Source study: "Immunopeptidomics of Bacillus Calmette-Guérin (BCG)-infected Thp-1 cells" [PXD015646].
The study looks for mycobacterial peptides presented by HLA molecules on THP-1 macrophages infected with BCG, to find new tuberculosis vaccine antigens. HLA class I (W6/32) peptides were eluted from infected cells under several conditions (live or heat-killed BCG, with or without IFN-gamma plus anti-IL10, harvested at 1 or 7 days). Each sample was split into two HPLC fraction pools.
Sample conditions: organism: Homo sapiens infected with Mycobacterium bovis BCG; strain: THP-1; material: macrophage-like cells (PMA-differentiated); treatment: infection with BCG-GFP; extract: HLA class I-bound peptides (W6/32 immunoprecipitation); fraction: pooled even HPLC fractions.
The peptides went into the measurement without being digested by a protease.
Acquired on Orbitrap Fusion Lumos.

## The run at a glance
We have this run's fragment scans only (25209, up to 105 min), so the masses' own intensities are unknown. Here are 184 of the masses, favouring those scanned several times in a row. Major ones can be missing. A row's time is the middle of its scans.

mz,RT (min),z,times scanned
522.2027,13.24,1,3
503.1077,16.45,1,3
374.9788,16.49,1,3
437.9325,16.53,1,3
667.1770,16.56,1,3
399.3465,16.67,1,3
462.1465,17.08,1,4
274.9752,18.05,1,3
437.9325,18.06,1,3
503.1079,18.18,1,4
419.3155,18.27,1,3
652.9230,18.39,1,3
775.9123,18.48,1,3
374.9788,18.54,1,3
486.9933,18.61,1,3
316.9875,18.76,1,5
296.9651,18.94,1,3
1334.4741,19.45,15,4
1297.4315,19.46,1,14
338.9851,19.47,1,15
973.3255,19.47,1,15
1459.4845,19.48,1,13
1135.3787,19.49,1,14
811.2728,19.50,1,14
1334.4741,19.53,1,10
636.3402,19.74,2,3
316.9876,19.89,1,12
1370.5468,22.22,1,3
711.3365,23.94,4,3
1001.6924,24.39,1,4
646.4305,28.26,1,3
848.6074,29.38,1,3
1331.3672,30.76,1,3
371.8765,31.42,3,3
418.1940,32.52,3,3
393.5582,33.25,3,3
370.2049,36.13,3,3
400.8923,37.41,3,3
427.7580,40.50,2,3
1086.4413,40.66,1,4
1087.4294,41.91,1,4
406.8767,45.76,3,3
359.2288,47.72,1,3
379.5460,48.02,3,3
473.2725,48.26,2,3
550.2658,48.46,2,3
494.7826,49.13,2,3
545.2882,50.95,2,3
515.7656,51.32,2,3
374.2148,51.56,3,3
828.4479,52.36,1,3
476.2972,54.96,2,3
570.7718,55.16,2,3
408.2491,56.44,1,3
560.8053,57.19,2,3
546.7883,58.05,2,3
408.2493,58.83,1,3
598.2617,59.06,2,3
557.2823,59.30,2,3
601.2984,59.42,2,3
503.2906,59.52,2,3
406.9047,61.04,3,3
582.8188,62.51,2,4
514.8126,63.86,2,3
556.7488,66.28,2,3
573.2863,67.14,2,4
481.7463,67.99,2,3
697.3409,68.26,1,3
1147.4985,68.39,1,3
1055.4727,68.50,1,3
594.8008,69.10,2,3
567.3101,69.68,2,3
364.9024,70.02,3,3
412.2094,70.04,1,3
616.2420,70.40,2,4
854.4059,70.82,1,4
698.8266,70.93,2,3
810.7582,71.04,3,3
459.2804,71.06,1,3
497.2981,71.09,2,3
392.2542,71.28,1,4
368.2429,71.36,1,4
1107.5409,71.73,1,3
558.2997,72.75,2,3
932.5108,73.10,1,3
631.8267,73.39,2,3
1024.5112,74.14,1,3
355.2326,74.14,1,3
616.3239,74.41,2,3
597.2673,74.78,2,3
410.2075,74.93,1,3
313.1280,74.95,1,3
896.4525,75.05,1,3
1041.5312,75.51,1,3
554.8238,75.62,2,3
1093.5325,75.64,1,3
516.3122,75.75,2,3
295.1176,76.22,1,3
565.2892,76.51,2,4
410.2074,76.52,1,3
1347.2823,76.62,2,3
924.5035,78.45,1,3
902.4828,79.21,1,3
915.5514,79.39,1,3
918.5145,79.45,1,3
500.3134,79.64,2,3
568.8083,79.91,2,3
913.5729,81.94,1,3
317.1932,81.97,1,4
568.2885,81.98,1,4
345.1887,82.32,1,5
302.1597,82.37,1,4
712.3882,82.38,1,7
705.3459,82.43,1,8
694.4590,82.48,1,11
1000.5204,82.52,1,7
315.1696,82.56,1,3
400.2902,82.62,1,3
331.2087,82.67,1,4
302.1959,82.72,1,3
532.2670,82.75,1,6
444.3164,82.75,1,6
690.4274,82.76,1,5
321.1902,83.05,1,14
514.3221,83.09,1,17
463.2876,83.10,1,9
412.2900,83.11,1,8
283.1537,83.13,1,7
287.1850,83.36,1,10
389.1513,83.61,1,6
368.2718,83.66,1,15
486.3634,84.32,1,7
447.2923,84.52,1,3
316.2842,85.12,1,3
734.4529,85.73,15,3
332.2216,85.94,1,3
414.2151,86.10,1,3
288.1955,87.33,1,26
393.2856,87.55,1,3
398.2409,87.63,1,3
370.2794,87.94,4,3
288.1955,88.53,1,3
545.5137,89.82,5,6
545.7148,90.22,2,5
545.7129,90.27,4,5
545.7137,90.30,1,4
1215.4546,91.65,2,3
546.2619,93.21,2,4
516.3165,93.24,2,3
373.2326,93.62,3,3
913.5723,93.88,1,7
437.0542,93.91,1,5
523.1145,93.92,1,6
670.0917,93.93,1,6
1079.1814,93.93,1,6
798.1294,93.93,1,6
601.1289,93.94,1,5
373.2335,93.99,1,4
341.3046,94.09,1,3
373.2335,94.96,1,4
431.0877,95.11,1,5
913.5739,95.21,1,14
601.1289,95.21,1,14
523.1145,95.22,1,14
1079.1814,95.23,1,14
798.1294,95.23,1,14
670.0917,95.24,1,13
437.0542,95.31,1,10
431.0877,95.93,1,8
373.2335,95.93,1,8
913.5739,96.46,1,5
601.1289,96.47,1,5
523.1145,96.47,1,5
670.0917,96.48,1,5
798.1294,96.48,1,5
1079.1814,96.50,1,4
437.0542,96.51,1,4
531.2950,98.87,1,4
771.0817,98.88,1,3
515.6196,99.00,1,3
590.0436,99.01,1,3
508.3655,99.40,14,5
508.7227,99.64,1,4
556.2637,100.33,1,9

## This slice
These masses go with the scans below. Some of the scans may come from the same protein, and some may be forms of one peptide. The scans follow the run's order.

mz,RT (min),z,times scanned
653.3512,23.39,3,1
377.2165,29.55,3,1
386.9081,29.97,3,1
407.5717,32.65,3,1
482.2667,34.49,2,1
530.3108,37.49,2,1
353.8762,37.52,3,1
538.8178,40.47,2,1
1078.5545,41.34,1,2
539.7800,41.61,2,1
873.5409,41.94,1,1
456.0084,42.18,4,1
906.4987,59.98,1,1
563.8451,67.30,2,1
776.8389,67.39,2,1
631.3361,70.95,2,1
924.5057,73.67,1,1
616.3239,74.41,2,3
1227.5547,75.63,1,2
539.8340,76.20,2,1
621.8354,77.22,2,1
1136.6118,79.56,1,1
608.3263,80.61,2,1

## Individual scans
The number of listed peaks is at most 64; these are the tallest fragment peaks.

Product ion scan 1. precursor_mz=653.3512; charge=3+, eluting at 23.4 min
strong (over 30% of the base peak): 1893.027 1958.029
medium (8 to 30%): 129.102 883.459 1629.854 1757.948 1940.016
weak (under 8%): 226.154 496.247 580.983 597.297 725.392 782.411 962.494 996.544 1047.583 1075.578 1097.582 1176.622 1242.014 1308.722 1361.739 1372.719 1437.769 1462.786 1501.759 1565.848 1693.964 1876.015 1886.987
Fragment matches: y(4) (496.247); y(5) +T (597.297); y(6) +K (725.392); y(7) +G (782.411); y(8) +T (883.459); y(9) +I (996.544); y(10) +T (1097.582); y(12) +M[+15.9949]K (1372.719); y(13) +E (1501.759); y(14) +K (1629.854); y(15) +K (1757.948); y(16) +E (1886.987); b(8) (962.494); b(9) +I (1075.578); b(10) +T (1176.622); b(12) +GK (1361.739); b(13) +T (1462.786); y(12)-CH4SO (1308.722); y(13)-CH4SO (1437.769); y(14)-CH4SO (1565.848); a(9) (1047.583); parent (1958.029)
Peptide call: AEKKEM[+15.9949]KTITGKTFSSR
Probability: 0.99
Close rivals: none in contention
Source protein: Actin-related protein 2/3 complex subunit 2 (ARPC2, O15144, Homo sapiens)

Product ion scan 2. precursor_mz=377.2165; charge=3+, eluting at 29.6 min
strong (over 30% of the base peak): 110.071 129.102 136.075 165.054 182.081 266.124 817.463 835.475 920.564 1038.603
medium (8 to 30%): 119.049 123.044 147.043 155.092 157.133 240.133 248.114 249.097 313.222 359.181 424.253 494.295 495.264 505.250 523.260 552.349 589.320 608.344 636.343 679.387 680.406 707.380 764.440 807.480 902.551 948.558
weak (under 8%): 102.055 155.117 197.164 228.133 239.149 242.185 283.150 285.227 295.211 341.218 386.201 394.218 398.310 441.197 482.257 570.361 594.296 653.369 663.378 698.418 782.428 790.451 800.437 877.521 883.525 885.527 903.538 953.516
Fragment matches: y(1) +Y (182.081); y(4) +KAL (494.295); b(2) +HQ (266.124); b(3) +K (394.218); b(4) +E (523.260); b(5) +I (636.343); b(6) +K (764.440); b(7) +A (835.475); b(8) +L (948.558); b(2)-H2O (248.114); b(2)-NH3 (249.097); b(4)-H2O (505.250); b(7)-H2O (817.463); a(4) (495.264); a(5) (608.344); a(7) (807.480); a(8) (920.564); int. IK (242.185); int. IKA (313.222); int. QKE (386.201); Imm-E (102.055); Imm-H (110.071); Imm-Y (136.075)
Peptide call: HQKEIKALY
Probability: 0.99
Close rivals: none in contention
Source protein: CAP-Gly domain-containing linker protein 1 (CLIP1, P30622, Homo sapiens)

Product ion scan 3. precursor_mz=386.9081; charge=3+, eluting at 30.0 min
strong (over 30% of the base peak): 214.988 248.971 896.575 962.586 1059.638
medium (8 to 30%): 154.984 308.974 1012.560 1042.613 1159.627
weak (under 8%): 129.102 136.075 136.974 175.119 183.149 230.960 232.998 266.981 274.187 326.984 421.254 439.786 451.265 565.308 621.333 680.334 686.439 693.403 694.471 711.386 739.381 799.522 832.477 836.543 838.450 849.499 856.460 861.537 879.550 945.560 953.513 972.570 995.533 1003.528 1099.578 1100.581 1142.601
Fragment matches: y(3) +LRY (451.265); y(4) +N (565.308); y(5) +K (693.403); y(6) +R (849.499); y(7) +I (962.586); y(8) +P (1059.638); y(6)-NH3 (832.477); y(7)-NH3 (945.560); y(8)-NH3 (1042.613); Imm-Y (136.075)
Peptide call: VPIRKNLRY
Probability: 0.99
Close rivals: none in contention
Source protein: NFX1-type zinc finger-containing protein 1 (ZNFX1, Q9P2E3, Homo sapiens)

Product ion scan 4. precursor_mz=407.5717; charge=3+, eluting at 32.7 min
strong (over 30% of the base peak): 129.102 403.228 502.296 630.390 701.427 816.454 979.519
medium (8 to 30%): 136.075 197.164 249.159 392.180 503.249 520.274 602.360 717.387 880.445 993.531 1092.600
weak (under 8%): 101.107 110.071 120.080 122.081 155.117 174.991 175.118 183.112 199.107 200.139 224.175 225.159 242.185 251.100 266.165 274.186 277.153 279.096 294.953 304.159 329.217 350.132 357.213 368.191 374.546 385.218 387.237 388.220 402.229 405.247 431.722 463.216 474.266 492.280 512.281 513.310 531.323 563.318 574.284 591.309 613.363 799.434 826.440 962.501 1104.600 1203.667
Fragment matches: y(2) +RV (274.186); y(3) +E (403.228); y(4) +V (502.296); y(5) +K (630.390); y(6) +A (701.427); y(7) +D (816.454); y(8) +Y (979.519); y(9) +L (1092.600); b(2) +KL (242.185); b(3) +Y (405.247); b(4) +D (520.274); b(5) +A (591.309); b(8)²⁺ +KVE (474.266); y(3)-H2O (385.218); y(5)-NH3 (613.363); y(7)-NH3 (799.434); b(2)-H2O (224.175); b(2)-NH3 (225.159); b(3)-H2O (387.237); b(3)-NH3 (388.220); b(4)-NH3 (503.249); b(5)-NH3 (574.284); a(1) (101.107); a(4) (492.280); a(5) (563.318); int. AK (200.139); int. LY-CO (249.159); int. YD-CO (251.100); int. LY (277.153); int. YD (279.096); int. YDA (350.132); int. KVE (357.213); int. LYD (392.180); int. LYDA (463.216); int. KVER (513.310); Imm-Y (136.075)
Peptide call: KLYDAKVERV
Probability: 0.99
Close rivals: none in contention
Source protein: Serpin B7 (SERPINB7, O75635, Homo sapiens)

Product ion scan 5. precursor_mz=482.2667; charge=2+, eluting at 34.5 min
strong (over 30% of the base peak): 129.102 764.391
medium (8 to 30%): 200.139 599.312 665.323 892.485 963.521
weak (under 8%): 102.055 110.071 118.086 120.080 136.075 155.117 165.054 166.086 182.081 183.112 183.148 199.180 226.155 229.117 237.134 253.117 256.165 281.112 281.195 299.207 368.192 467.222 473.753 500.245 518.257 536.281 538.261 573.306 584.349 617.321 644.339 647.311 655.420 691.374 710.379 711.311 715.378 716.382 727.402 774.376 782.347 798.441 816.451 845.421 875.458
Fragment matches: y(1) +F (166.086); y(2) +D (281.112); y(4) +RV (536.281); y(5) +E (665.323); y(6) +V (764.391); y(7) +K (892.485); b(2) +AK (200.139); b(3) +V (299.207); b(5) +ER (584.349); b(7) +VD (798.441); y(5)-H2O (647.311); y(7)-NH3 (875.458); b(2)-NH3 (183.112); b(3)-H2O (281.195); parent-NH3²⁺ (473.753); parent (963.521); int. VE (229.117); int. ERVD (500.245); Imm-E (102.055); Imm-F (120.080)
Peptide call: AKVERVDF
Probability: 0.95
Close rivals: none in contention
Source protein: Serpin B7 (SERPINB7, O75635, Homo sapiens)

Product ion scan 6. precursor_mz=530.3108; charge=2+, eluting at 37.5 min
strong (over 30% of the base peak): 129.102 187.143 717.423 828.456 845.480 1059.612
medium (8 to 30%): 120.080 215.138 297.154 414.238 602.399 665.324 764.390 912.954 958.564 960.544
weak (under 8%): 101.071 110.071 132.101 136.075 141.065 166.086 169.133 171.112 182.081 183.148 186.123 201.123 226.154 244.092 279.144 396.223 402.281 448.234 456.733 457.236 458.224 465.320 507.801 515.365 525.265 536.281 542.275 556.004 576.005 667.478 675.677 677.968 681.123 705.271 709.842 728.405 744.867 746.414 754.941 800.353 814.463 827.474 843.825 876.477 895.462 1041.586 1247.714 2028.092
Fragment matches: y(3) +RKV (402.281); y(4) +I (515.365); y(5) +S (602.399); y(6) +D (717.423); y(7) +Q (845.480); y(8) +L (958.564); b(2) +TL (215.138); b(4) +QD (458.224); y(7)-H2O (827.474); y(7)-NH3 (828.456); y(7)-H2O²⁺ (414.238); a(2) (187.143); parent (1059.612); int. SI (201.123); int. QD (244.092); Imm-Q (101.071)
Peptide call: TLQDSIRKV
Probability: 0.99
Close rivals: none in contention
Source protein: Thrombospondin-1 (THBS1, P07996, Homo sapiens)

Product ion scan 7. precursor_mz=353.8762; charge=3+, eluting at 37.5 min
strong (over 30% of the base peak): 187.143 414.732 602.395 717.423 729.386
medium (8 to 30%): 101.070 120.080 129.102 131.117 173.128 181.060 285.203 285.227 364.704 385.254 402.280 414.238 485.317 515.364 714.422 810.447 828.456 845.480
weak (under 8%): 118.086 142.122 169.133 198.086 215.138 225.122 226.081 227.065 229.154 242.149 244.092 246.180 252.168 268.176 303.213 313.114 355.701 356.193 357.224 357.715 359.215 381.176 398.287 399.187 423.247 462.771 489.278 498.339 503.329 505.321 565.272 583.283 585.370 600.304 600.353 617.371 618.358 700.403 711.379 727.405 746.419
The same neutral mass as scan 6, at another charge and at about the same time. Recurring here: scan 6's b(2), y(3), y(4), y(5), y(6) and y(7).
Fragment matches: y(1) +V (118.086); y(2) +K (246.180); y(3) +R (402.280); y(4) +I (515.364); y(5) +S (602.395); y(6) +D (717.423); y(6)²⁺ (359.215); y(7) +Q (845.480); y(7)²⁺ (423.247); b(2) +TL (215.138); y(2)-NH3 (229.154); y(3)-NH3 (385.254); y(4)-NH3 (498.339); y(5)-NH3 (585.370); y(7)-NH3 (828.456); y(7)-H2O²⁺ (414.238); y(7)-NH3²⁺ (414.732); a(2) (187.143); int. LQ (242.149); int. QD (244.092); int. RK (285.203); int. SIR (357.224); int. IRK (398.287); int. SIRK (485.317); Imm-Q (101.070)
Peptide call: TLQDSIRKV
Probability: 0.99
Close rivals: none in contention
Source protein: Thrombospondin-1 (THBS1, P07996, Homo sapiens)

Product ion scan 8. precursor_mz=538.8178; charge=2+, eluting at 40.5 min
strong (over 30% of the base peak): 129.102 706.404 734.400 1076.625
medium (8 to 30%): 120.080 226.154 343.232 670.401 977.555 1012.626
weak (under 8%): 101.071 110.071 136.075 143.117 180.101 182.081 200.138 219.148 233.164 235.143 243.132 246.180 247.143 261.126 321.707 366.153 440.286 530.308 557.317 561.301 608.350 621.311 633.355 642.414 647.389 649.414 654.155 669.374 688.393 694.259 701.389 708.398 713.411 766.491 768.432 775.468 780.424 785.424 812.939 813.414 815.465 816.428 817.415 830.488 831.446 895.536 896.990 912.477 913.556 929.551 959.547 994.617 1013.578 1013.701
Fragment matches: y(2) +KV (246.180); y(3) +P (343.232); y(7) (830.488); y(8) +V (929.551); b(2) +FV (247.143); b(5) +ARM[+15.9949] (621.311); b(6) +I (734.400); b(7) +P (831.446); b(8) +K (959.547); y(7)-CH4SO (766.491); b(5)-CH4SO (557.317); b(6)-CH4SO (670.401); a(2) (219.148); a(6) (706.404); parent-NH3²⁺ (530.308); parent (1076.625); Imm-F (120.080)
Peptide call: FVARM[+15.9949]IPKV
Probability: 0.99
Close rivals: none in contention
Source protein: Multifunctional methyltransferase subunit TRM112-like protein (TRMT112, Q9UI30, Homo sapiens)

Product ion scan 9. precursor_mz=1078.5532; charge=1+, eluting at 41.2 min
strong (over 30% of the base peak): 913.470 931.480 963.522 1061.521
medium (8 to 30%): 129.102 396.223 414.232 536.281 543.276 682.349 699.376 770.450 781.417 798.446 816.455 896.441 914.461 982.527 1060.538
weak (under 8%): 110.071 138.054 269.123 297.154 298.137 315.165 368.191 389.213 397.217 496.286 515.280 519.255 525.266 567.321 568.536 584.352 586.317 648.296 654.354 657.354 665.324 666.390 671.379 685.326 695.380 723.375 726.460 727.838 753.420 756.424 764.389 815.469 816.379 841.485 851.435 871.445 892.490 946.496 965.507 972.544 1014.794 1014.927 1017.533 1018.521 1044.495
Compared with scan 5, this peptide measures about 115.03 Da heavier. Recurring here: scan 5's y(4), y(5), y(6) and y(7). Shifted by that mass: that scan's b(2) to 315.165 (b(3) here), b(3) to 414.232 (b(4) here), b(5) to 699.376 (b(6) here), b(7) to 913.470 (b(8) here).
Fragment matches: y(4) (536.281); y(5) +E (665.324); y(6) +V (764.389); y(7) +K (892.490); y(8) +A (963.522); b(3) +DAK (315.165); b(4) +V (414.232); b(5) +E (543.276); b(6) +R (699.376); b(7) +V (798.446); b(8) +D (913.470); y(4)-NH3 (519.255); y(5)-NH3 (648.296); y(8)-NH3 (946.496); b(4)-H2O (396.223); b(5)-H2O (525.266); b(6)-NH3 (682.349); b(7)-NH3 (781.417); b(8)-NH3 (896.441); a(5) (515.280); a(6) (671.379); a(7) (770.450); parent-H2O (1060.538); parent-NH3 (1061.521)
Peptide call: DAKVERVDF
Probability: 0.99
Close rivals: none in contention
Source protein: Serpin B7 (SERPINB7, O75635, Homo sapiens)

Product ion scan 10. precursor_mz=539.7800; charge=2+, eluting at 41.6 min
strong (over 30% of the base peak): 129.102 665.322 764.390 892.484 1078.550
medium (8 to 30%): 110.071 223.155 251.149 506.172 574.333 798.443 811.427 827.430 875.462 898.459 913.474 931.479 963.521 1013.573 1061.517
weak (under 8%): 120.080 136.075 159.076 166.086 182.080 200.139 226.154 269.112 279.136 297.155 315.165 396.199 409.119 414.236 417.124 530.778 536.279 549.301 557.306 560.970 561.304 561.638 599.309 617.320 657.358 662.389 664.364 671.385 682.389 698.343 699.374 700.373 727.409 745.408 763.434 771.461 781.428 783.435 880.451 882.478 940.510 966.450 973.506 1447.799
Same neutral mass as scan 9, in a different charge state and at about the same time. The peaks in common include that scan's b(6), b(7), b(8), y(4), y(5), y(6), y(7) and y(8).
Fragment matches: y(1) +F (166.086); y(4) +RVD (536.279); y(5) +E (665.322); y(6) +V (764.390); y(7) +K (892.484); y(8) +A (963.521); b(3) +DAK (315.165); b(4) +V (414.236); b(6) +ER (699.374); b(7) +V (798.443); b(8) +D (913.474); y(7)-NH3 (875.462); b(3)-H2O (297.155); a(2) (159.076); a(6) (671.385); parent (1078.550); Imm-F (120.080)
Peptide call: DAKVERVDF
Probability: 0.99
Close rivals: none in contention
Source protein: Serpin B7 (SERPINB7, O75635, Homo sapiens)

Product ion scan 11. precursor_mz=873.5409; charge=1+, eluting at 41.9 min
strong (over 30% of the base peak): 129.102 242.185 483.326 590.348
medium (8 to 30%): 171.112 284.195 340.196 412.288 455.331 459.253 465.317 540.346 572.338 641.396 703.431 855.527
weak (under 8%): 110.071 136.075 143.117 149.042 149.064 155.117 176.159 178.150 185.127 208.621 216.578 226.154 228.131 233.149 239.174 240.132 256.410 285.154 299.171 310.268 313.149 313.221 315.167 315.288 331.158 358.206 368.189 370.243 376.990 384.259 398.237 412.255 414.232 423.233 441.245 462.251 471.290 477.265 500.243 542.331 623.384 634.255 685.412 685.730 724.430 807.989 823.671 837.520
Fragment matches: y(2) +TL (233.149); y(5) +AGT (462.251); y(6) +K (590.348); y(7) +I (703.431); b(2) +VA (171.112); b(3) +I (284.195); b(4) +K (412.288); b(5) +A (483.326); b(6) +G (540.346); b(7) +T (641.396); y(6)-H2O (572.338); b(5)-H2O (465.317); b(7)-H2O (623.384); b(8)-H2O (724.430); a(2) (143.117); a(5) (455.331); parent-H2O (855.527); int. AI (185.127); int. IK (242.185); int. AIK (313.221); int. AGTT (331.158); int. KAGT (358.206); int. IKAG (370.243); int. AIKA (384.259)
Peptide call: VAIKAGTTL
Probability: 0.99
Close rivals: none in contention
Source protein: Transmembrane protein 41B (TMEM41B, Q5BJD5, Homo sapiens)

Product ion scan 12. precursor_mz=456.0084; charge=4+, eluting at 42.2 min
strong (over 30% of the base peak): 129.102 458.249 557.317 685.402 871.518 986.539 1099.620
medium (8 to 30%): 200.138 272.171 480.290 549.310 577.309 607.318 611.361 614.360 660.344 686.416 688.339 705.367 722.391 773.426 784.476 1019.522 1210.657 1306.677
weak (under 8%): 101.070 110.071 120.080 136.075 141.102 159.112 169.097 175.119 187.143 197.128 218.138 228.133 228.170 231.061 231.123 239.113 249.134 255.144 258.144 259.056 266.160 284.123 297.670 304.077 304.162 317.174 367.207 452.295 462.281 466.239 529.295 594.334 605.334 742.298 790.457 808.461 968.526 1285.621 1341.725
Fragment matches: y(1) +R (175.119); y(2) +P (272.171); y(3) +W (458.249); y(4) +V (557.317); y(6) +VK (784.476); y(7) +S (871.518); y(8) +D (986.539); y(9) +I (1099.620); y(11) +NQ (1341.725); b(2) +KH (266.160); b(3) +T (367.207); b(4) +L (480.290); b(5) +N (594.334); b(5)²⁺ (297.670); b(6) +Q (722.391); y(2)-NH3 (255.144); y(8)-H2O (968.526); y(10)-NH3 (1210.657); y(10)-H2O²⁺ (605.334); b(2)-NH3 (249.134); b(4)-H2O (462.281); b(5)-NH3 (577.309); b(6)-NH3 (705.367); b(9)-H2O (1019.522); a(4) (452.295); int. LN-CO (200.138); int. LN (228.133); int. VK (228.170); int. HT (239.113); int. HTLN (466.239); Imm-Q (101.070); Imm-H (110.071)
Peptide call: KHTLNQIDSVKVWPR
Probability: 0.99
Close rivals: none in contention
Source protein: Alpha-2-HS-glycoprotein (AHSG, P12763, Bos taurus), a common contaminant

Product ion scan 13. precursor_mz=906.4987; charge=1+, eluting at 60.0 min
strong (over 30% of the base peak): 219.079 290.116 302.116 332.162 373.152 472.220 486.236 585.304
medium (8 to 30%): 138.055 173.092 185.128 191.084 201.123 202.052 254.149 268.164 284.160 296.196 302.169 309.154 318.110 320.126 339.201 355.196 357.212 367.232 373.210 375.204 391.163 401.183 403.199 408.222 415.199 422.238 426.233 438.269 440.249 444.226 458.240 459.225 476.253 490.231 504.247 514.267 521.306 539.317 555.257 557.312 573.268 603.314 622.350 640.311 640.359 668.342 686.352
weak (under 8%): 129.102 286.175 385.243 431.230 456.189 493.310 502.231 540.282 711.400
Fragment matches: b(2) +IA (185.128); b(3) +M[+15.9949] (332.162); b(4) +A (403.199); b(5) +T (504.247); b(6) +V (603.314); y(3)-H2O (286.175); y(4)-H2O (385.243); b(3)-CH4SO (268.164); b(4)-CH4SO (339.201); b(5)-CH4SO (440.249); b(5)-H2O (486.236); b(6)-CH4SO (539.317); b(6)-H2O (585.304); b(7)-H2O (686.352); b(8)-CH4SO (711.400); a(4) (375.204); a(5) (476.253); int. TVT-H2O (284.160); int. AM[+15.9949]A (290.116); int. M[+15.9949]AT-H2O (302.116); int. TVT (302.169); int. M[+15.9949]AT (320.126); int. ATVT (373.210); int. AM[+15.9949]AT (391.163)
Peptide call: IAM[+15.9949]ATVTAL
Probability: 0.99
Close rivals: none in contention
Source protein: Fructose-bisphosphate aldolase C (ALDOC, P09972, Homo sapiens) (or a close relative)

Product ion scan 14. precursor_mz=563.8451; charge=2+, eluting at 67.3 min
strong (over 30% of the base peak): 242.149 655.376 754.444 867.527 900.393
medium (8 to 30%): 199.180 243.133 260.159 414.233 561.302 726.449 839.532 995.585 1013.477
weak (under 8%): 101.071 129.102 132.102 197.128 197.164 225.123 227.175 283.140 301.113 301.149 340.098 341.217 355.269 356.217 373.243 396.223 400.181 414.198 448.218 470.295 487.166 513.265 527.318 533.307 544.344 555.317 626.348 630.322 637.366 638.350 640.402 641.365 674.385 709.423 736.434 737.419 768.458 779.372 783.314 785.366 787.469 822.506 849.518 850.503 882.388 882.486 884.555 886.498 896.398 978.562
Fragment matches: y(1) +L (132.102); y(2) +Q (260.159); y(3) +I (373.243); b(3) +KLI (355.269); b(4) +D (470.295); b(5) +G (527.318); b(6) +Q (655.376); b(7) +V (754.444); b(8) +I (867.527); b(9) +Q (995.585); y(2)-H2O (242.149); y(2)-NH3 (243.133); y(3)-NH3 (356.217); b(6)-H2O (637.366); b(6)-NH3 (638.350); b(7)-H2O (736.434); b(7)-NH3 (737.419); b(8)-H2O (849.518); b(8)-NH3 (850.503); b(9)-NH3 (978.562); a(7) (726.449); a(8) (839.532); int. LI-CO (199.180); int. LI (227.175); int. DGQ (301.113); int. QVI (341.217); int. DGQV (400.181); int. IDGQ (414.198); Imm-Q (101.071)
Peptide call: KLIDGQVIQL
Probability: 0.99
Close rivals: none in contention
Source protein: Zinc finger protein 143 (ZNF143, P52747, Homo sapiens)

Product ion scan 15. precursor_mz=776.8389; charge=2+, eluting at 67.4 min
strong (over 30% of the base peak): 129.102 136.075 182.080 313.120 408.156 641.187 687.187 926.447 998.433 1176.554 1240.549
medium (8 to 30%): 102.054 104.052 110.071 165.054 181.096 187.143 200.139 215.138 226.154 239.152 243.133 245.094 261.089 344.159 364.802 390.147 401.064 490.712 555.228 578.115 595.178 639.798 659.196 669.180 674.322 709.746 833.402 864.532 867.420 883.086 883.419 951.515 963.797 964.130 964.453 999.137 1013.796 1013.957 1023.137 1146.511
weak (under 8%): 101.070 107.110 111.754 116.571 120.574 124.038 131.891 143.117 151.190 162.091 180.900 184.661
Fragment matches: y(1) +Y (182.080); y(2) +M (313.120); b(2) +M[+15.9949]P (245.094); b(3) +Y (408.156); b(4) +F (555.228); b(8) (998.433); b(10) +IE (1240.549); b(2)-CH4SO (181.096); b(3)-CH4SO (344.159); b(3)-H2O (390.147); b(8)-H2O²⁺ (490.712); b(10)-CH4SO (1176.554); Imm-E (102.054); Imm-M (104.052); Imm-Y (136.075)
Peptide call: M[+15.9949]PYFGEKEIEMY
Probability: 0.99
Close rivals: none in contention
Source protein: Unconventional myosin-Ie (MYO1E, Q12965, Homo sapiens)

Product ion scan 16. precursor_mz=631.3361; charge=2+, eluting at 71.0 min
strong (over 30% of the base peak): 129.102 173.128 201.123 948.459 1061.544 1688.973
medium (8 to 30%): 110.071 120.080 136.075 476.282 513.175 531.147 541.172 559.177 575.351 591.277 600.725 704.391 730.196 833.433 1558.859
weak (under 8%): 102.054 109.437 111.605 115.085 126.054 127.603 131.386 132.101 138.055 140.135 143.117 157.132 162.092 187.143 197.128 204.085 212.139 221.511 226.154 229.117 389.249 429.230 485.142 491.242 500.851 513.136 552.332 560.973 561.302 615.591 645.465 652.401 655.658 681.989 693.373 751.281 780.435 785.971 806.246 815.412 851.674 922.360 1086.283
Fragment matches: y(1) +L (132.101); y(3) +RT (389.249); y(4) +S (476.282); y(5) +V (575.351); y(6) +E (704.391); y(7) +E (833.433); y(8) +D (948.459); y(9) +L (1061.544); b(2) +SL (201.123); b(4) +LD (429.230); a(2) (173.128); int. LD (229.117); Imm-E (102.054)
Peptide call: SLLDEEVSRTL
Probability: 0.99
Close rivals: none in contention
Source protein: 7SK snRNA methylphosphate capping enzyme (MEPCE, Q7L2J0, Homo sapiens)

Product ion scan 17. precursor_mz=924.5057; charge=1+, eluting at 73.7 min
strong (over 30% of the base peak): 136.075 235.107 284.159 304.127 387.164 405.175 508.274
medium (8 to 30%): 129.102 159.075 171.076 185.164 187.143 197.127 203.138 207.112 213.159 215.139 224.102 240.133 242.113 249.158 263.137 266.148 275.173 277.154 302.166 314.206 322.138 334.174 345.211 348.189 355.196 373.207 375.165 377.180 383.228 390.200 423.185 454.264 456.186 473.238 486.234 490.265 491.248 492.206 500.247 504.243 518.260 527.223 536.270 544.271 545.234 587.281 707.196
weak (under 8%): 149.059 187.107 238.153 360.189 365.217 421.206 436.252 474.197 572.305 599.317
Fragment matches: y(2) +AL (203.138); b(2) +YA (235.107); b(3) +S (322.138); b(4) +T (423.185); b(5) +I (536.270); b(4)-H2O (405.175); b(5)-H2O (518.260); a(2) (207.112); a(5) (508.274); int. TIV (314.206); int. ASTI (373.207); Imm-Y (136.075)
Peptide call: YASTIVSAL
Probability: 0.99
Close rivals: none in contention
Source protein: HEAT repeat-containing protein 1 (HEATR1, Q9H583, Homo sapiens)

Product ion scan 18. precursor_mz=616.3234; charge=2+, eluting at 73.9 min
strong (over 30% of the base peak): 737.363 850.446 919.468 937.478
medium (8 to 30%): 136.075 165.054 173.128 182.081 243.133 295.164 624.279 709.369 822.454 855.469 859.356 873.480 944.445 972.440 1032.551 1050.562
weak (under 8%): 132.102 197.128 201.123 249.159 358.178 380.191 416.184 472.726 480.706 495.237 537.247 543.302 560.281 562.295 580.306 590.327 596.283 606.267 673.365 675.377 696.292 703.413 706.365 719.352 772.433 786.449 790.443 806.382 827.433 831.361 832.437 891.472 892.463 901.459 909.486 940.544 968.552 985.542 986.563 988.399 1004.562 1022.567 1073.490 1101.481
Fragment matches: y(1) +Y (182.081); y(2) +L (295.164); b(3) +M[+15.9949]PI (358.178); b(4) +H (495.237); b(5) +E (624.279); b(6) +L (737.363); b(7) +L (850.446); b(8) +S (937.478); b(9) +L (1050.562); b(5)-CH4SO (560.281); b(5)-H2O (606.267); b(6)-CH4SO (673.365); b(6)-H2O (719.352); b(7)-CH4SO (786.449); b(7)-H2O (832.437); b(8)-CH4SO (873.480); b(8)-H2O (919.468); b(9)-CH4SO (986.563); b(9)-H2O (1032.551); a(5) (596.283); a(6) (709.369); a(7) (822.454); a(8) (909.486); a(9) (1022.567); int. LS-CO (173.128); int. LS (201.123); int. EL (243.133); int. IHE (380.191); int. PIHEL (590.327); int. PIHELL (703.413); Imm-Y (136.075)
Peptide call: M[+15.9949]PIHELLSLY
Probability: 0.99
Close rivals: none in contention
Source protein: Mesoderm induction early response protein 1 (MIER1, Q8N108, Homo sapiens)

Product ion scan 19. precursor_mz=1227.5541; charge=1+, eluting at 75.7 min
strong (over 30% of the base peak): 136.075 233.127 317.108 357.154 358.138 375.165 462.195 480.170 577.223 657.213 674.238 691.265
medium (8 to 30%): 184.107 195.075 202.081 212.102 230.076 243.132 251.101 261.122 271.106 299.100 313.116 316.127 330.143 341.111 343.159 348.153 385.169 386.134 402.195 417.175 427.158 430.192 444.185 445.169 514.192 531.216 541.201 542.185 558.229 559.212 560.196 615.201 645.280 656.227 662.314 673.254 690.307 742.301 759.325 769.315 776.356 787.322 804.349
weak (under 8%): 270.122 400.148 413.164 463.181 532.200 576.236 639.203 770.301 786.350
Fragment matches: b(2) +NP (212.102); b(3) +Y (375.165); b(4) +S (462.195); b(5) +N (576.236); b(6) +D (691.265); b(7) +I (804.349); b(5)-H2O (558.229); b(5)-NH3 (559.212); b(6)-H2O (673.254); b(6)-NH3 (674.238); b(7)-NH3 (787.322); a(2) (184.107); a(7) (776.356); int. SND (317.108); int. PYS-H2O (330.143); int. NDI (343.159); int. PYS (348.153); int. SNDI (430.192); int. YSND (480.170); int. PYSND (577.223); int. PYSNDI (690.307); Imm-Y (136.075)
Peptide call: NPYSNDILEY
Probability: 0.95
Close rivals: none in contention
Source protein: Centrosomal protein of 41 kDa (CEP41, Q9BYV8, Homo sapiens)

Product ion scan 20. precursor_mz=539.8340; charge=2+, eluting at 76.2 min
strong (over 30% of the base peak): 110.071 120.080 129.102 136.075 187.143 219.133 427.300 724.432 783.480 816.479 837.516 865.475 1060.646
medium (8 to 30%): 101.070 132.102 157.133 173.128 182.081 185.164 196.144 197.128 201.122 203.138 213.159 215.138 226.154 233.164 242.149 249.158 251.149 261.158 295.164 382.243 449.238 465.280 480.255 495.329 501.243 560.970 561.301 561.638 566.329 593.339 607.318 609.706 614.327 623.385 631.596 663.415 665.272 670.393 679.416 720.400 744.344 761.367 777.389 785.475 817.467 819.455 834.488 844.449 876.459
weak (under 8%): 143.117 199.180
Fragment matches: y(1) +L (132.102); y(3) +HL (382.243); y(4) +I (495.329); y(5) +Q (623.385); y(6) +T (724.432); y(7) +L (837.516); b(2) +QL (242.149); b(7) (834.488); b(5)-H2O (566.329); b(6)-H2O (679.416); b(8)-H2O²⁺ (465.280); a(1) (101.070); int. TQIH (480.255); Imm-H (110.071)
Peptide call: QLLTQIHLL
Probability: 0.99
Close rivals: none in contention
Source protein: GON-4-like protein (GON4L, Q3T8J9, Homo sapiens) (or a close relative)

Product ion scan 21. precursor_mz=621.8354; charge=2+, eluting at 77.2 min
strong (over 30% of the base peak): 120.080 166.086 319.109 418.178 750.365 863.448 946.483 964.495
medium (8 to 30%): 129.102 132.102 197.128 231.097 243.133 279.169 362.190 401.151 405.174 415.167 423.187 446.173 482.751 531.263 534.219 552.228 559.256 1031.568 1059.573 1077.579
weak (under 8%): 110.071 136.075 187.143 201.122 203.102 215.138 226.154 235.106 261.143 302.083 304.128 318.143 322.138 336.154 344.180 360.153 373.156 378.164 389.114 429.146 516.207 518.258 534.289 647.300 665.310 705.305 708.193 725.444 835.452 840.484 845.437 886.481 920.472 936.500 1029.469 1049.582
Fragment matches: y(1) +F (166.086); y(2) +L (279.169); b(4) (534.289); b(6) +SE (750.365); b(7) +L (863.448); b(8) +T (964.495); b(8)²⁺ (482.751); b(9) +L (1077.579); b(7)-H2O (845.437); b(8)-H2O (946.483); b(9)-H2O (1059.573); a(7) (835.452); a(8) (936.500); a(9) (1049.582); int. LT-CO (187.143); int. LT-H2O (197.128); int. LT (215.138); int. EL (243.133); int. ELT (344.180); Imm-F (120.080); Imm-Y (136.075)
Peptide call: KLYESELTLF
Probability: 0.99
Close rivals: none in contention
Source protein: General transcription factor II-I repeat domain-containing protein 2A (GTF2IRD2, Q86UP8, Homo sapiens) (or a close relative)

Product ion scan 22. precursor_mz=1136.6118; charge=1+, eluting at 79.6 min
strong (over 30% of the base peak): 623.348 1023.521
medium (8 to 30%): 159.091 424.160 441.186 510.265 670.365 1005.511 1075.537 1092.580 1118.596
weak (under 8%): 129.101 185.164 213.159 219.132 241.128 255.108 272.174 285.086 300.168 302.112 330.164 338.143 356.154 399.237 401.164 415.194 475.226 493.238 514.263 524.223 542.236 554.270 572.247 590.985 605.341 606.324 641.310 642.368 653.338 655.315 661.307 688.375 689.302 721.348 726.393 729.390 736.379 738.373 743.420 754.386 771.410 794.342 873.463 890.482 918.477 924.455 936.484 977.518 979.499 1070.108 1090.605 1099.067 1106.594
Fragment matches: y(2) +SL (219.132); y(5) +RTF (623.348); y(6) +D (738.373); y(7) +W (924.455); b(2) +VL (213.159); b(3) +W (399.237); b(4) +D (514.263); b(5) +R (670.365); b(6) +T (771.410); b(7) +F (918.477); b(8) +S (1005.511); y(5)-H2O (605.341); y(5)-NH3 (606.324); y(6)-NH3 (721.348); b(5)-NH3 (653.338); b(6)-NH3 (754.386); a(2) (185.164); a(5) (642.368); a(6) (743.420); a(7) (890.482); a(8) (977.518); parent-H2O (1118.596); int. LWD (415.194); Imm-W (159.091)
Peptide call: VLWDRTFSL
Probability: 0.98
Close rivals: none in contention
Source protein: Signal transducer and activator of transcription 1-alpha/beta (STAT1, P42224, Homo sapiens)

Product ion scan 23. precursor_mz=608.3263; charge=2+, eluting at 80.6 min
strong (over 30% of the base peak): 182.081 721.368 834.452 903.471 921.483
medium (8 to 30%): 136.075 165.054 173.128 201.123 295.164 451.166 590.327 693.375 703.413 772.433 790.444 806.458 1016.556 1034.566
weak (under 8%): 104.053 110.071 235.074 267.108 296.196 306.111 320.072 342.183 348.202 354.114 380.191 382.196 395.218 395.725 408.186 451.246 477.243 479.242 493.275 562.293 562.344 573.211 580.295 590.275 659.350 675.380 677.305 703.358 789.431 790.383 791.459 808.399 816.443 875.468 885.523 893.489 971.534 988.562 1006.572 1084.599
Relative to scan 18, the neutral mass is about 15.99 Da lighter. The peaks in common include that scan's y(1) and y(2). Moved by the same mass: that scan's b(3) to 342.183, b(4) to 479.242, b(6) to 721.368, b(7) to 834.452, b(8) to 921.483.
Fragment matches: y(1) +Y (182.081); y(2) +L (295.164); y(3) +S (382.196); y(9) (1084.599); b(3) +MPI (342.183); b(4) +H (479.242); b(6) +EL (721.368); b(7) +L (834.452); b(8) +S (921.483); b(9) +L (1034.566); b(5)-H2O (590.275); b(6)-H2O (703.358); b(7)-H2O (816.443); b(8)-H2O (903.471); b(9)-H2O (1016.556); a(4) (451.246); a(6) (693.375); a(7) (806.458); a(8) (893.489); a(9) (1006.572); int. LS-CO (173.128); int. LS (201.123); int. HE (267.108); int. PIH (348.202); int. IHE (380.191); int. PIHE (477.243); int. IHEL (493.275); int. PIHEL (590.327); int. PIHELL (703.413); Imm-M (104.053); Imm-H (110.071); Imm-Y (136.075)
Peptide call: MPIHELLSLY
Probability: 0.99
Close rivals: none in contention
Source protein: Mesoderm induction early response protein 1 (MIER1, Q8N108, Homo sapiens)

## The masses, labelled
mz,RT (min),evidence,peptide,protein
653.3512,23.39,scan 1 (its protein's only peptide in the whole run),AEKKEM[+15.9949]KTITGKTFSSR,ARPC2 (rests on one peptide)
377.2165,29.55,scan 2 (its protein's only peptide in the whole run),HQKEIKALY,CLIP1 (rests on one peptide)
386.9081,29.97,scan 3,VPIRKNLRY,ZNFX1
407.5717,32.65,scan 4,KLYDAKVERV,SERPINB7
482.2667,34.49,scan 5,AKVERVDF,SERPINB7
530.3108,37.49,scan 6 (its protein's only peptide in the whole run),TLQDSIRKV,THBS1 (rests on one peptide)
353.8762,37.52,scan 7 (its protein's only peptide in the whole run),TLQDSIRKV,THBS1 (rests on one peptide)
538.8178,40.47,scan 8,FVARM[+15.9949]IPKV,TRMT112
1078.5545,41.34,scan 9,DAKVERVDF,SERPINB7
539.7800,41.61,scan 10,DAKVERVDF,SERPINB7
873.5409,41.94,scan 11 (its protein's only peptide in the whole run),VAIKAGTTL,TMEM41B (rests on one peptide)
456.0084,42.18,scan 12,KHTLNQIDSVKVWPR,"AHSG of Bos taurus, a contaminant"
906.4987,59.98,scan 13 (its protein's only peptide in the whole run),IAM[+15.9949]ATVTAL,ALDOC (or a close relative) (rests on one peptide)
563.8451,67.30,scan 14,KLIDGQVIQL,ZNF143
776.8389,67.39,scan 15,M[+15.9949]PYFGEKEIEMY,MYO1E
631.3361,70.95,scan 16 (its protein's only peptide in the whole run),SLLDEEVSRTL,MEPCE (rests on one peptide)
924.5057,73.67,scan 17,YASTIVSAL,HEATR1
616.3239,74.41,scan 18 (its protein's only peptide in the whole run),M[+15.9949]PIHELLSLY,MIER1 (rests on one peptide)
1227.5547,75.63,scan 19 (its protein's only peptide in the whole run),NPYSNDILEY,CEP41 (rests on one peptide)
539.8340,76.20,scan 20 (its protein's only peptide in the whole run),QLLTQIHLL,GON4L (or a close relative) (rests on one peptide)
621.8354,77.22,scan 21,KLYESELTLF,GTF2IRD2 (or a close relative)
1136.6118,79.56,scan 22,VLWDRTFSL,STAT1
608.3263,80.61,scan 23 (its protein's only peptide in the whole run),MPIHELLSLY,MIER1 (rests on one peptide)

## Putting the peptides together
- Scans 4, 5, 9 and 10: 3 peptides of Serpin B7 (SERPINB7, O75635, Homo sapiens). These scans cover residues 120-131 of its 380 residues.